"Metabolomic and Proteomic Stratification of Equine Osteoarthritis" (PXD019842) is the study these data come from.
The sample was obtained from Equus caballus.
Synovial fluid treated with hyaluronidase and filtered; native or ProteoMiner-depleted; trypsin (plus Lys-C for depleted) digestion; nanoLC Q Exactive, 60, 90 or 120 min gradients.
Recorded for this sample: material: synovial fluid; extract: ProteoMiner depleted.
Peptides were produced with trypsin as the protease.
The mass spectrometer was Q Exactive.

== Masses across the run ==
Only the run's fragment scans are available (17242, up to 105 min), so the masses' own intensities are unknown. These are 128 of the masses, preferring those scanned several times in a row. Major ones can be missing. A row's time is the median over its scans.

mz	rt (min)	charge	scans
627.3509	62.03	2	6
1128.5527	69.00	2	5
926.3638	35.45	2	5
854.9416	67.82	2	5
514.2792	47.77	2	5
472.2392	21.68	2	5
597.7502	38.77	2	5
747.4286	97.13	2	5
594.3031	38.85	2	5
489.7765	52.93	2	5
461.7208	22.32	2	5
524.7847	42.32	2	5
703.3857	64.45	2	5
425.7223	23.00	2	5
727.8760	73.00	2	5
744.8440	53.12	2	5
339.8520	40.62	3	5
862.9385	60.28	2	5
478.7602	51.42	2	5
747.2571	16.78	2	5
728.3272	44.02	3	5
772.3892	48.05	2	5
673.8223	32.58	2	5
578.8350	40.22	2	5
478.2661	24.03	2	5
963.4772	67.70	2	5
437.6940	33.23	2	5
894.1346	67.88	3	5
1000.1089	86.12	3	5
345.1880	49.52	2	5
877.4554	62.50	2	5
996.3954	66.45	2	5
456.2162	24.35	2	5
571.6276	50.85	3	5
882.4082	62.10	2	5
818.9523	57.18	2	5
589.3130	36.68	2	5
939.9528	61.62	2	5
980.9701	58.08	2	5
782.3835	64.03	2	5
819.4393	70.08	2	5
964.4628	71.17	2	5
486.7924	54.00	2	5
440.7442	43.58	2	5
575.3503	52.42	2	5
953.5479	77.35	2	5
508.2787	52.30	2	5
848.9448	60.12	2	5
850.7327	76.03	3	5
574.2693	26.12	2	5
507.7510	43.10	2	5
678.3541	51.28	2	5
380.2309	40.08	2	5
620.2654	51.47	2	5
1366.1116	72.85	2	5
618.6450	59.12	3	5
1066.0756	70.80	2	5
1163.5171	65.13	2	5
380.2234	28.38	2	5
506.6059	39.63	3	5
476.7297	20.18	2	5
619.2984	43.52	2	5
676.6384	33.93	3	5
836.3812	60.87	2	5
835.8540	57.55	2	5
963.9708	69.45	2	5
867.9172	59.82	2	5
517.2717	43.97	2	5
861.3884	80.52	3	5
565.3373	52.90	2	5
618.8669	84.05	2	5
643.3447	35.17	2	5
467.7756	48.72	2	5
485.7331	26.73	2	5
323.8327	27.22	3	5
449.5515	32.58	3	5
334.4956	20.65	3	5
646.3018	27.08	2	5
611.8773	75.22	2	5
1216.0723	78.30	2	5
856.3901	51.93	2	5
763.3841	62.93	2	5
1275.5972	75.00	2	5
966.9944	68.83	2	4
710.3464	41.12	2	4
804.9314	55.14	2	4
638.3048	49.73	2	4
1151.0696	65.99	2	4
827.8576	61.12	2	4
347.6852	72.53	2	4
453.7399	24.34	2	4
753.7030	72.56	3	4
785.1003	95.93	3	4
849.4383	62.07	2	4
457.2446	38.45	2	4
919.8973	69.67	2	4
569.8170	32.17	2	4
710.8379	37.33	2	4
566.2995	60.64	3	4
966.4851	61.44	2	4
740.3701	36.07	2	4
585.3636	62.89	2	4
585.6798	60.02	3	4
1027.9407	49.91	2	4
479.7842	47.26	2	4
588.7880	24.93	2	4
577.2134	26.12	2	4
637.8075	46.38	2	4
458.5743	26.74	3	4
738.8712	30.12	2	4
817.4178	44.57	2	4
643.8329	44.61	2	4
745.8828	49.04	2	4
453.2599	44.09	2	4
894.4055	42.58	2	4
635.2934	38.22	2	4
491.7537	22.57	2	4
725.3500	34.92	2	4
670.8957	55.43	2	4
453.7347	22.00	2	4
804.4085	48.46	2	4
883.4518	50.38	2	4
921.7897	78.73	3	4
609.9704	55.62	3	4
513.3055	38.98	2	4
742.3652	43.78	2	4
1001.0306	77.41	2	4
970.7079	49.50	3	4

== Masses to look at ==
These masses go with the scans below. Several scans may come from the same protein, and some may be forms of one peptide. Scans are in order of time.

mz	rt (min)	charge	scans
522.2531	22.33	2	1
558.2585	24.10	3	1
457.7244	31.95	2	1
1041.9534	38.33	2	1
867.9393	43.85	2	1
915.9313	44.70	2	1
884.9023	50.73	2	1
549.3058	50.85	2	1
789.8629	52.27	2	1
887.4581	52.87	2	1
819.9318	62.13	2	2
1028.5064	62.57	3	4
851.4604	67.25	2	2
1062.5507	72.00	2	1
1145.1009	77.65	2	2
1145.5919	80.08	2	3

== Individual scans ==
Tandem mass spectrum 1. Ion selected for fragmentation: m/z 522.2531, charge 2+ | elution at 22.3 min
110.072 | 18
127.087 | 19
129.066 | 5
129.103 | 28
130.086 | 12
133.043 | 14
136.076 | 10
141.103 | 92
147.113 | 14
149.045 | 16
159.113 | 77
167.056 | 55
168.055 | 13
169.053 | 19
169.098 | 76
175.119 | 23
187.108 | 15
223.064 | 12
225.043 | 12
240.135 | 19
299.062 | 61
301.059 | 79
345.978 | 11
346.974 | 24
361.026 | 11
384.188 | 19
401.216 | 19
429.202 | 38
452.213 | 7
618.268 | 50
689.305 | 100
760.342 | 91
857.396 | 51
Fragment matches: 175.119 (y1 +R), 401.216 (y3 +PE), 618.268 (y5 +GC(+57.02)), 689.305 (y6 +A), 760.342 (y7 +A), 857.396 (y8 +P), 429.202 (y8(2+)), 187.108 (b2 +SV), 384.188 (y3-17), 169.098 (b2-18), 159.113 (a2), 129.066 (internal-AG), 240.135 (internal-PAA), 133.043 (immonium C(cam))
Leading candidate: SVPAAGC(+57.02)PER
Confidence in the match: 0.99
Source protein: Serine protease HTRA1 (HTRA1, A0A9L0RVJ3)

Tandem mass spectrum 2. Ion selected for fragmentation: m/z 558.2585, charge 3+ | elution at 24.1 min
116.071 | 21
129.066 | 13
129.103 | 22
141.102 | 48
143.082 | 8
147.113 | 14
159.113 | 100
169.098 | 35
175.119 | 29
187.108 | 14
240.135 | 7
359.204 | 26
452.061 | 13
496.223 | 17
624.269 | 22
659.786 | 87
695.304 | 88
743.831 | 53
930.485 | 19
Relative to scan 1, this peptide measures about 629.26 Da heavier. The peaks in common include scan 1's b2 and y1. Shifted by that mass, divided by the ion's charge: scan 1's y8(2+) to 743.831 (y13(2+) here).
Fragment matches: 175.119 (y1 +R), 359.204 (y3 +PS), 624.269 (y10(2+)), 659.786 (y11(2+) +A), 695.304 (y12(2+) +A), 743.831 (y13(2+) +P), 496.223 (y13(3+)), 187.108 (b2 +SV), 169.098 (b2-18), 159.113 (a2), 129.066 (internal-AG), 143.082 (internal-AA), 240.135 (internal-PAA)
Leading candidate: SVPAAGC(+57.02)PERC(+57.02)EPSR
Confidence in the match: 0.90
Source protein: Serine protease HTRA1 (HTRA1, A0A9L0RVJ3)

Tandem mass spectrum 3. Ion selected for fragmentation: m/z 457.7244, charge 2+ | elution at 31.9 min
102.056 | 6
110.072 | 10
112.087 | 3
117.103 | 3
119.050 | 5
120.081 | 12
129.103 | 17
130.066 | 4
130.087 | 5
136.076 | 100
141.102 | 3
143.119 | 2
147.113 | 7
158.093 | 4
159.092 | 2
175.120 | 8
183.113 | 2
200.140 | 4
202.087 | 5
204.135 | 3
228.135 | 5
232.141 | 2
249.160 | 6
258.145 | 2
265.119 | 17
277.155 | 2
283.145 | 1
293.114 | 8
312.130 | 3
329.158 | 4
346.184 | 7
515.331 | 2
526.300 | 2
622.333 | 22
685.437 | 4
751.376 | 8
Fragment matches: 175.120 (y1 +R), 232.141 (y2 +G), 346.184 (y3 +N), 622.333 (y5 +YL), 751.376 (y6 +E), 293.114 (b2 +YE), 158.093 (y1-17), 329.158 (y3-17), 265.119 (a2), 200.140 (internal-LN-28), 228.135 (internal-LN), 249.160 (internal-YL-28), 277.155 (internal-YL), 102.056 (immonium E), 112.087 (immonium R-17), 136.076 (immonium Y)
Leading candidate: YEYLNGR
Confidence in the match: 0.99
Source protein: Plasminogen (PLG, A0A9L0SQ87)

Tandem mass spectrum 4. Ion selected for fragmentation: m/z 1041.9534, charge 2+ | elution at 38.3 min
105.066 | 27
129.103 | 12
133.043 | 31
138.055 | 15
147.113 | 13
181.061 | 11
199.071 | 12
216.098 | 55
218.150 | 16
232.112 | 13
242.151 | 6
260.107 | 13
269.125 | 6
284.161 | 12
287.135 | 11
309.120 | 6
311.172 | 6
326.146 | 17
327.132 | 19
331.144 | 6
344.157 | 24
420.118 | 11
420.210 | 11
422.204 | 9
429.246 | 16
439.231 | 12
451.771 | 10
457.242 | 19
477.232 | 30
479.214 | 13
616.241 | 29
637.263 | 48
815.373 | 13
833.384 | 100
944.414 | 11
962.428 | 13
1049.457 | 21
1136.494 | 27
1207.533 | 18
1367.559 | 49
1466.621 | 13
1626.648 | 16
Fragment matches: 147.113 (y1 +K), 218.150 (y2 +A), 420.210 (y4 +SD), 477.232 (y5 +G), 637.263 (y6 +C(+57.02)), 833.384 (y8 +PV), 962.428 (y9 +E), 1049.457 (y10 +S), 1136.494 (y11 +S), 1207.533 (y12 +A), 1367.559 (y13 +C(+57.02)), 1466.621 (y14 +V), 1626.648 (y15 +C(+57.02)), 216.098 (b2 +SQ), 287.135 (b3 +A), 344.157 (b4 +G), 457.242 (b5 +L), 129.103 (y1-18), 815.373 (y8-18), 944.414 (y9-18), 199.071 (b2-17), 269.125 (b3-18), 326.146 (b4-18), 327.132 (b4-17), 439.231 (b5-18), 429.246 (a5), 232.112 (internal-C(+57.02)V-28), 242.151 (internal-AGL), 260.107 (internal-C(+57.02)V), 331.144 (internal-GLC(+57.02)), 420.118 (internal-C(+57.02)GSD), 616.241 (internal-PVC(+57.02)GSD), 133.043 (immonium C(cam))
Leading candidate: SQAGLC(+57.02)VC(+57.02)ASSEPVC(+57.02)GSDAK
Confidence in the match: 0.99
Source protein: Serine protease HTRA1 (HTRA1, A0A9L0RVJ3)

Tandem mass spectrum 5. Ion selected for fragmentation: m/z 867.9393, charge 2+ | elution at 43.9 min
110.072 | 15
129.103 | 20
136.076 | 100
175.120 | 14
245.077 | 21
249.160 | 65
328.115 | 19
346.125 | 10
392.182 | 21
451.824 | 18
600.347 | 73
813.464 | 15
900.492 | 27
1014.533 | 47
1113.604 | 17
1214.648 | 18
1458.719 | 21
Fragment matches: 175.120 (y1 +R), 600.347 (y5), 813.464 (y7 +NV), 900.492 (y8 +S), 1014.533 (y9 +N), 1113.604 (y10 +V), 1214.648 (y11 +T), 1458.719 (y13 +DE), 392.182 (b3 +YID), 249.160 (a2), 245.077 (internal-DE), 328.115 (internal-DET-18), 346.125 (internal-DET), 136.076 (immonium Y)
Leading candidate: YIDETVNSNVPTNIR
Confidence in the match: 0.99
Source protein: Fibrinogen beta chain (FGB, F6PH38)

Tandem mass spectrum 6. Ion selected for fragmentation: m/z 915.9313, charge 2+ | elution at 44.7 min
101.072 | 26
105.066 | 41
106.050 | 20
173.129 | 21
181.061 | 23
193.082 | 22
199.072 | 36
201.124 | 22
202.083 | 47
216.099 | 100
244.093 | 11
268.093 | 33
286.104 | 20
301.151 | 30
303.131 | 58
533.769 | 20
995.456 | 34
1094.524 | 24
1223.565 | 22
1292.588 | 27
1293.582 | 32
Fragment matches: 106.050 (y1 +S), 193.082 (y2 +S), 202.083 (b2 +NS), 301.151 (b3 +V), 995.456 (b9), 1094.524 (b10 +V), 1223.565 (b11 +E), 303.131 (y3-18), 1292.588 (b12-18), 1293.582 (b12-17), 173.129 (internal-LS-28), 201.124 (internal-LS), 216.099 (internal-SQ), 244.093 (internal-NE), 101.072 (immonium Q)
Leading candidate: NSVNELSHNVESISQSS
Confidence in the match: 0.90
Source protein: Fibrinogen beta chain (FGB, F6PH38)

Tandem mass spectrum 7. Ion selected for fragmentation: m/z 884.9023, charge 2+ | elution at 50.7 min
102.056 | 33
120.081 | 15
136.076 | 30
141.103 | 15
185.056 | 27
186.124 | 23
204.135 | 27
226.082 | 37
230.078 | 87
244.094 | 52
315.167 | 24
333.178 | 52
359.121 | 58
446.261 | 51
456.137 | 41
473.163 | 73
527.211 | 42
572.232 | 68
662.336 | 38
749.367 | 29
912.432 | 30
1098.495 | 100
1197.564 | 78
Fragment matches: 333.178 (y2 +E(+57.02)K), 446.261 (y3 +L), 662.336 (y5 +SE), 749.367 (y6 +S), 912.432 (y7 +Y), 1098.495 (y9 +GE), 1197.564 (y10 +V), 230.078 (b2 +DN), 359.121 (b3 +E), 473.163 (b4 +N), 572.232 (b5 +V), 315.167 (y2-18), 456.137 (b4-17), 226.082 (internal-NE-18), 244.094 (internal-NE), 102.056 (immonium E), 136.076 (immonium Y)
Leading candidate: DNENVVGEYSSELE(+57.02)K
Confidence in the match: 0.60
Alternative assignments: DNENVVGEYSSELEK(+57.02) (0.10)
Source protein: Fibrinogen beta chain (FGB, F6PH38), if the peptide is right

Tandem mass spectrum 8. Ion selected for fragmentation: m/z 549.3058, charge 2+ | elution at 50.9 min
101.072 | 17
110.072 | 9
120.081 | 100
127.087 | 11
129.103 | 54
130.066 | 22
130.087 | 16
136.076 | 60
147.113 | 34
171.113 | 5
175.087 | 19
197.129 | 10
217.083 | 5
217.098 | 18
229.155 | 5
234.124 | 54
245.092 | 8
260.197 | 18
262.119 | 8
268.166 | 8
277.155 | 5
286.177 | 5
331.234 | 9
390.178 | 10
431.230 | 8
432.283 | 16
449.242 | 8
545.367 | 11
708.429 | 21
Fragment matches: 147.113 (y1 +K), 260.197 (y2 +L), 331.234 (y3 +A), 432.283 (y4 +T), 545.367 (y5 +I), 708.429 (y6 +Y), 262.119 (b2 +NF), 390.178 (b3 +Q), 129.103 (y1-18), 130.087 (y1-17), 245.092 (b2-17), 234.124 (a2), 268.166 (internal-ITA-18), 277.155 (internal-YI), 286.177 (internal-ITA), 449.242 (internal-YITA), 101.072 (immonium Q), 120.081 (immonium F), 136.076 (immonium Y)
Leading candidate: NFQYITALK
Confidence in the match: 0.99
Source protein: Fibrinogen beta chain (FGB, F6PH38)

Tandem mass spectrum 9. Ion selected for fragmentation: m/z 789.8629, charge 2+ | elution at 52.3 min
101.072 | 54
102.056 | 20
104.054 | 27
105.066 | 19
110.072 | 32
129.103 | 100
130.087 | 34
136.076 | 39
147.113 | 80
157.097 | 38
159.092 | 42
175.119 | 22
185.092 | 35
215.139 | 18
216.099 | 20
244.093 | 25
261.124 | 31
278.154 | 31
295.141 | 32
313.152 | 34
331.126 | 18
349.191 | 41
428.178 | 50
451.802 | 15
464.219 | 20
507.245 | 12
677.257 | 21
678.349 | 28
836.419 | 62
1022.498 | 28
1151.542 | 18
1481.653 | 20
Fragment matches: 147.113 (y1 +K), 278.154 (y2 +M), 349.191 (y3 +A), 464.219 (y4 +D), 678.349 (y6 +TL), 836.419 (y8 +GT), 1022.498 (y9 +W), 1151.542 (y10 +E), 1481.653 (y13 +SQD), 185.092 (b2 +PS), 313.152 (b3 +Q), 428.178 (b4 +D), 129.103 (y1-18), 130.087 (y1-17), 261.124 (y2-17), 295.141 (b3-18), 157.097 (a2), 215.139 (internal-TL), 216.099 (internal-SQ), 244.093 (internal-QD), 331.126 (internal-SQD), 101.072 (immonium Q), 102.056 (immonium E), 104.054 (immonium M), 159.092 (immonium W)
Leading candidate: PSQDEWGTTLDAMK
Confidence in the match: 0.99
Source protein: Ferritin light chain (FTL, P02791)

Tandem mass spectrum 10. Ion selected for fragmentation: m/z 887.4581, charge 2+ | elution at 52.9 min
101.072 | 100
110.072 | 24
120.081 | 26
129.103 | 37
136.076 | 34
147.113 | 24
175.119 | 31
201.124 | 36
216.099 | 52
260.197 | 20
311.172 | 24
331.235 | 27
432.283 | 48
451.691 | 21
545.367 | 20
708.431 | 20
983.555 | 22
Against scan 8, this peptide measures about 676.30 Da heavier. Recurring here: scan 8's y1, y2, y3, y4, y5 and y6.
Fragment matches: 147.113 (y1 +K), 260.197 (y2 +L), 331.235 (y3 +A), 432.283 (y4 +T), 545.367 (y5 +I), 708.431 (y6 +Y), 983.555 (y8 +FQ), 201.124 (b2 +IS), 129.103 (y1-18), 311.172 (b3-18), 216.099 (internal-SQ), 101.072 (immonium Q), 120.081 (immonium F), 136.076 (immonium Y)
Leading candidate: ISQSSSSNFQYITALK
Confidence in the match: 0.99
Source protein: Fibrinogen beta chain (FGB, F6PH38)

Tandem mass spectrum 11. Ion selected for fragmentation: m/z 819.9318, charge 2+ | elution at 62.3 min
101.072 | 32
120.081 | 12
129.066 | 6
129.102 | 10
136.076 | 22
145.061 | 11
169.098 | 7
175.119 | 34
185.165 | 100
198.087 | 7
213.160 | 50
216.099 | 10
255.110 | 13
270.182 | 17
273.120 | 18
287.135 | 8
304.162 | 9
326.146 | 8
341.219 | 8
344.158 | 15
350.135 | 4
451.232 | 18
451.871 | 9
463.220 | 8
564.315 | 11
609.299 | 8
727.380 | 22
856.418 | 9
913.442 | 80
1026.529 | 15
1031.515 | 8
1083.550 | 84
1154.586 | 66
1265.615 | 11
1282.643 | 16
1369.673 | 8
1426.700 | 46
Fragment matches: 175.119 (y1 +R), 304.162 (y2 +E), 451.232 (y3 +F), 564.315 (y4 +L), 727.380 (y5 +Y), 856.418 (y6 +E), 913.442 (y7 +G), 1026.529 (y8 +L), 1083.550 (y9 +G), 1154.586 (y10 +A), 1282.643 (y11 +Q), 1369.673 (y12 +S), 1426.700 (y13 +G), 213.160 (b2 +LV), 270.182 (b3 +G), 287.135 (y2-17), 1265.615 (y11-17), 185.165 (a2), 129.066 (internal-AG), 145.061 (internal-GS), 198.087 (internal-SQ-18), 216.099 (internal-SQ), 255.110 (internal-GSQ-18), 273.120 (internal-GSQ), 344.158 (internal-GSQA), 350.135 (internal-GEY), 463.220 (internal-LGEY), 101.072 (immonium Q), 120.081 (immonium F), 136.076 (immonium Y)
Leading candidate: LVGSQAGLGEYLFER
Confidence in the match: 0.99
Source protein: Ferritin light chain (FTL, P02791)

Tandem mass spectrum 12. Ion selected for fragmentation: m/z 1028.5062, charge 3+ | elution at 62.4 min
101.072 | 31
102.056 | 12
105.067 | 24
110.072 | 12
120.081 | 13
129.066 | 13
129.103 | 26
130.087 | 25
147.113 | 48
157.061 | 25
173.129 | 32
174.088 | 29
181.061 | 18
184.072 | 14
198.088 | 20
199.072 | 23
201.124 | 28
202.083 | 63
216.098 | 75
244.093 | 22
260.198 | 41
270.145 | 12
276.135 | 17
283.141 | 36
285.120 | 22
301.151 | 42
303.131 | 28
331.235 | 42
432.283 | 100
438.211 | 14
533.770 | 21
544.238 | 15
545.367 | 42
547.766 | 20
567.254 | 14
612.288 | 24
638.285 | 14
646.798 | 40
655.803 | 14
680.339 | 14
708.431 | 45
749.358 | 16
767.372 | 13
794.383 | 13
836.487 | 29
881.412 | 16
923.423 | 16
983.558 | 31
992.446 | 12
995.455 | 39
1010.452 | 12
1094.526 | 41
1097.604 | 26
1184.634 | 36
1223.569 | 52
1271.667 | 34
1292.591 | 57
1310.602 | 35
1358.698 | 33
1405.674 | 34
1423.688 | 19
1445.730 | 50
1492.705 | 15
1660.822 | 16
Relative to scan 6, the neutral mass is about 1252.65 Da heavier. The peaks in common include scan 6's b2, b3, b9, b10 and b11. Moved by the same mass: scan 6's y1 to 1358.698 (y12 here), y2 to 1445.730 (y13 here).
Fragment matches: 147.113 (y1 +K), 260.198 (y2 +L), 331.235 (y3 +A), 432.283 (y4 +T), 545.367 (y5 +I), 708.431 (y6 +Y), 836.487 (y7 +Q), 983.558 (y8 +F), 1097.604 (y9 +N), 1184.634 (y10 +S), 1271.667 (y11 +S), 1358.698 (y12 +S), 1445.730 (y13 +S), 1660.822 (y15 +SQ), 202.083 (b2 +NS), 301.151 (b3 +V), 544.238 (b5 +NE), 881.412 (b8 +LSH), 995.455 (b9 +N), 1094.526 (b10 +V), 547.766 (b10(2+)), 1223.569 (b11 +E), 612.288 (b11(2+)), 1310.602 (b12 +S), 655.803 (b12(2+)), 1423.688 (b13 +I), 129.103 (y1-18), 130.087 (y1-17), 184.072 (b2-18), 283.141 (b3-18), 1292.591 (b12-18), 646.798 (b12-18(2+)), 1405.674 (b13-18), 1492.705 (b14-18), 174.088 (a2), 173.129 (internal-LS-28), 198.088 (internal-SQ-18), 201.124 (internal-LS), 216.098 (internal-SQ), 244.093 (internal-NE), 276.135 (internal-FQ), 285.120 (internal-SQS-18), 303.131 (internal-SQS), 438.211 (internal-SHNV), 101.072 (immonium Q), 102.056 (immonium E), 110.072 (immonium H), 120.081 (immonium F)
Leading candidate: NSVNELSHNVESISQSSSSNFQYITALK
Confidence in the match: 0.99
Source protein: Fibrinogen beta chain (FGB, F6PH38)

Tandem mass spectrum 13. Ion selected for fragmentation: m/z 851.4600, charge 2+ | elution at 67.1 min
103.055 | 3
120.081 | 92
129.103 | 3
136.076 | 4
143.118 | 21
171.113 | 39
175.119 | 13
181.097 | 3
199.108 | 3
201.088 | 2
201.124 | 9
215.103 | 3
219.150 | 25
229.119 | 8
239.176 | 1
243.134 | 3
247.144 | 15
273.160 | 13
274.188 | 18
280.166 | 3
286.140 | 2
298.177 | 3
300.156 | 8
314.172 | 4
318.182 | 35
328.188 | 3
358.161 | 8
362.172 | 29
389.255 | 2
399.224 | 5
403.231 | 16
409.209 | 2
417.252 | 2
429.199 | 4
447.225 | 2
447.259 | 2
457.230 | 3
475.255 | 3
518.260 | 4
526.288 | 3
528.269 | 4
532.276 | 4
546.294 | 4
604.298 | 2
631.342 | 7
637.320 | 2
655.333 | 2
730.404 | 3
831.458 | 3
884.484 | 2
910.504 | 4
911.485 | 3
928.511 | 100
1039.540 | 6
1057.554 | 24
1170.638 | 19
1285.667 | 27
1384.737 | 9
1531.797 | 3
Fragment matches: 175.119 (y1 +R), 274.188 (y2 +V), 403.231 (y3 +E), 518.260 (y4 +D), 631.342 (y5 +I), 730.404 (y6 +V), 831.458 (y7 +T), 928.511 (y8 +P), 1057.554 (y9 +E), 1170.638 (y10 +L), 1285.667 (y11 +D), 1384.737 (y12 +V), 1531.797 (y13 +F), 171.113 (b2 +AV), 318.182 (b3 +F), 417.252 (b4 +V), 532.276 (b5 +D), 910.504 (y8-18), 911.485 (y8-17), 1039.540 (y9-18), 143.118 (a2), 389.255 (a4), 181.097 (internal-PT-18), 199.108 (internal-PT), 201.124 (internal-TV), 215.103 (internal-VD), 219.150 (internal-VF-28), 229.119 (internal-DL), 243.134 (internal-LE), 247.144 (internal-VF), 280.166 (internal-PTV-18), 298.177 (internal-PTV), 328.188 (internal-VDL), 358.161 (internal-DLE), 362.172 (internal-FVD), 457.230 (internal-VDLE), 475.255 (internal-FVDL), 526.288 (internal-PTVID), 655.333 (internal-PTVIDE), 120.081 (immonium F)
Leading candidate: AVFVDLEPTVIDEVR
Confidence in the match: 0.99
Source protein: Tubulin alpha chain (TUBA1A, A0A3Q2GY21)

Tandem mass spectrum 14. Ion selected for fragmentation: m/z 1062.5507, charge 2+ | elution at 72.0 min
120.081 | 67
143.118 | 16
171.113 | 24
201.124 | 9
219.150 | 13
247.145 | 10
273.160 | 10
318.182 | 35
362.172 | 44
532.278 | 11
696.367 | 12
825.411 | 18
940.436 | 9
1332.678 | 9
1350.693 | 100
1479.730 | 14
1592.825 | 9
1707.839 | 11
Relative to scan 13, this peptide measures about 422.18 Da heavier. Recurring here: that scan's b2, b3 and b5. Moved by the same mass: that scan's y2 to 696.367 (y6 here), y3 to 825.411 (y7 here), y4 to 940.436 (y8 here), y8 to 1350.693 (y12 here), y9 to 1479.730 (y13 here).
Fragment matches: 696.367 (y6), 825.411 (y7 +E), 940.436 (y8 +D), 1350.693 (y12), 1479.730 (y13 +E), 1592.825 (y14 +L), 1707.839 (y15 +D), 171.113 (b2 +AV), 318.182 (b3 +F), 532.278 (b5 +VD), 1332.678 (y12-18), 143.118 (a2), 201.124 (internal-TV), 219.150 (internal-VF-28), 247.145 (internal-VF), 362.172 (internal-FVD), 120.081 (immonium F)
Leading candidate: AVFVDLEPTVIDEVRTGTY
Confidence in the match: 0.99
Source protein: Tubulin alpha chain (TUBA1A, A0A3Q2GY21)

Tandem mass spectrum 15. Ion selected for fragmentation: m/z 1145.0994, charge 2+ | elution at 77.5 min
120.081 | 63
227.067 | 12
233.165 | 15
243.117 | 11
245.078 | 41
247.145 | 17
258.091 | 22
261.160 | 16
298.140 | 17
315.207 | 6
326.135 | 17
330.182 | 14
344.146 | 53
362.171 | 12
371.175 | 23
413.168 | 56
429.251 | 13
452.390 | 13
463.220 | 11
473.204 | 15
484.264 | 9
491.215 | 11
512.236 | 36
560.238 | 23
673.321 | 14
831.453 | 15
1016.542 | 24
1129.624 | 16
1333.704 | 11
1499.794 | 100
Fragment matches: 831.453 (y8), 1016.542 (y10 +GQ), 1129.624 (y11 +L), 1499.794 (y14 +PC(+57.02)I), 245.078 (b2 +ED), 344.146 (b3 +V), 491.215 (b4 +F), 227.067 (b2-18), 326.135 (b3-18), 473.204 (b4-18), 673.321 (b6-18), 463.220 (a4), 233.165 (internal-FL-28), 247.145 (internal-VF), 258.091 (internal-PC(+57.02)), 261.160 (internal-FL), 362.171 (internal-DVF), 371.175 (internal-PC(+57.02)I), 484.264 (internal-PC(+57.02)IL), 120.081 (immonium F)
Leading candidate: EDVFLSVPC(+57.02)ILGQNGISDVVK
Confidence in the match: 0.90
Source protein: L-lactate dehydrogenase (LDHA, A0A9L0S7B8)

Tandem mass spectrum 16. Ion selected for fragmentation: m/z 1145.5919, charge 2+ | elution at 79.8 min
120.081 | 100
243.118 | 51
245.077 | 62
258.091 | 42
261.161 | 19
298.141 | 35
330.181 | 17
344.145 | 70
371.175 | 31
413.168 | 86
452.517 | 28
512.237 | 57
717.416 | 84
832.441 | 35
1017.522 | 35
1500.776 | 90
Compared with scan 15, the neutral mass is about 0.98 Da heavier. The peaks in common include scan 15's b2 and b3. Moved by the same mass: scan 15's y8 to 832.441, y10 to 1017.522, y14 to 1500.776.
Fragment matches: 717.416 (y7), 832.441 (y8 +N(+0.98)), 1017.522 (y10 +GQ), 1500.776 (y14), 245.077 (b2 +ED), 344.145 (b3 +V), 258.091 (internal-PC(+57.02)), 261.161 (internal-FL), 371.175 (internal-PC(+57.02)I), 120.081 (immonium F)
Leading candidate: EDVFLSVPC(+57.02)ILGQN(+0.98)GISDVVK
Confidence in the match: 0.90
Source protein: L-lactate dehydrogenase (LDHA, A0A9L0S7B8)

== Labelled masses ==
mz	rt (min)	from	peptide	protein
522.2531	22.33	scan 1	SVPAAGC(+57.02)PER	HTRA1
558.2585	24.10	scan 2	SVPAAGC(+57.02)PERC(+57.02)EPSR	HTRA1
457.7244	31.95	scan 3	YEYLNGR	PLG
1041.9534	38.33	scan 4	SQAGLC(+57.02)VC(+57.02)ASSEPVC(+57.02)GSDAK	HTRA1
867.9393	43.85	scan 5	YIDETVNSNVPTNIR	FGB
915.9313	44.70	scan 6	NSVNELSHNVESISQSS	FGB
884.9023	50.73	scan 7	DNENVVGEYSSELE(+57.02)K (uncertain)	FGB, if the peptide is right
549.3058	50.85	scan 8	NFQYITALK	FGB
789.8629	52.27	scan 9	PSQDEWGTTLDAMK	FTL
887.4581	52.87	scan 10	ISQSSSSNFQYITALK	FGB
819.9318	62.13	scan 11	LVGSQAGLGEYLFER	FTL
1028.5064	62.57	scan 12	NSVNELSHNVESISQSSSSNFQYITALK	FGB
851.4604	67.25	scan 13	AVFVDLEPTVIDEVR	TUBA1A
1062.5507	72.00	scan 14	AVFVDLEPTVIDEVRTGTY	TUBA1A
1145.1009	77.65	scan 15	EDVFLSVPC(+57.02)ILGQNGISDVVK	LDHA
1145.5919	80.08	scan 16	EDVFLSVPC(+57.02)ILGQN(+0.98)GISDVVK	LDHA

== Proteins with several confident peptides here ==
- Scans 1, 2 and 4: 3 peptides of Serine protease HTRA1 (HTRA1, A0A9L0RVJ3). These scans cover residues 73-87 and 147-166 of its 522 residues.
- Scans 5, 6, 8, 10 and 12: 5 peptides of Fibrinogen beta chain (FGB, F6PH38). These scans cover residues 129-156 and 186-200 of its 495 residues. Scan 7 may belong here too.
- Scans 9 and 11: 2 peptides of Ferritin light chain (FTL, P02791). These scans cover residues 85-98 and 155-169 of its 175 residues.
- Scans 13 and 14: 2 peptides of Tubulin alpha chain (TUBA1A, A0A3Q2GY21). These scans cover residues 119-137 of its 505 residues.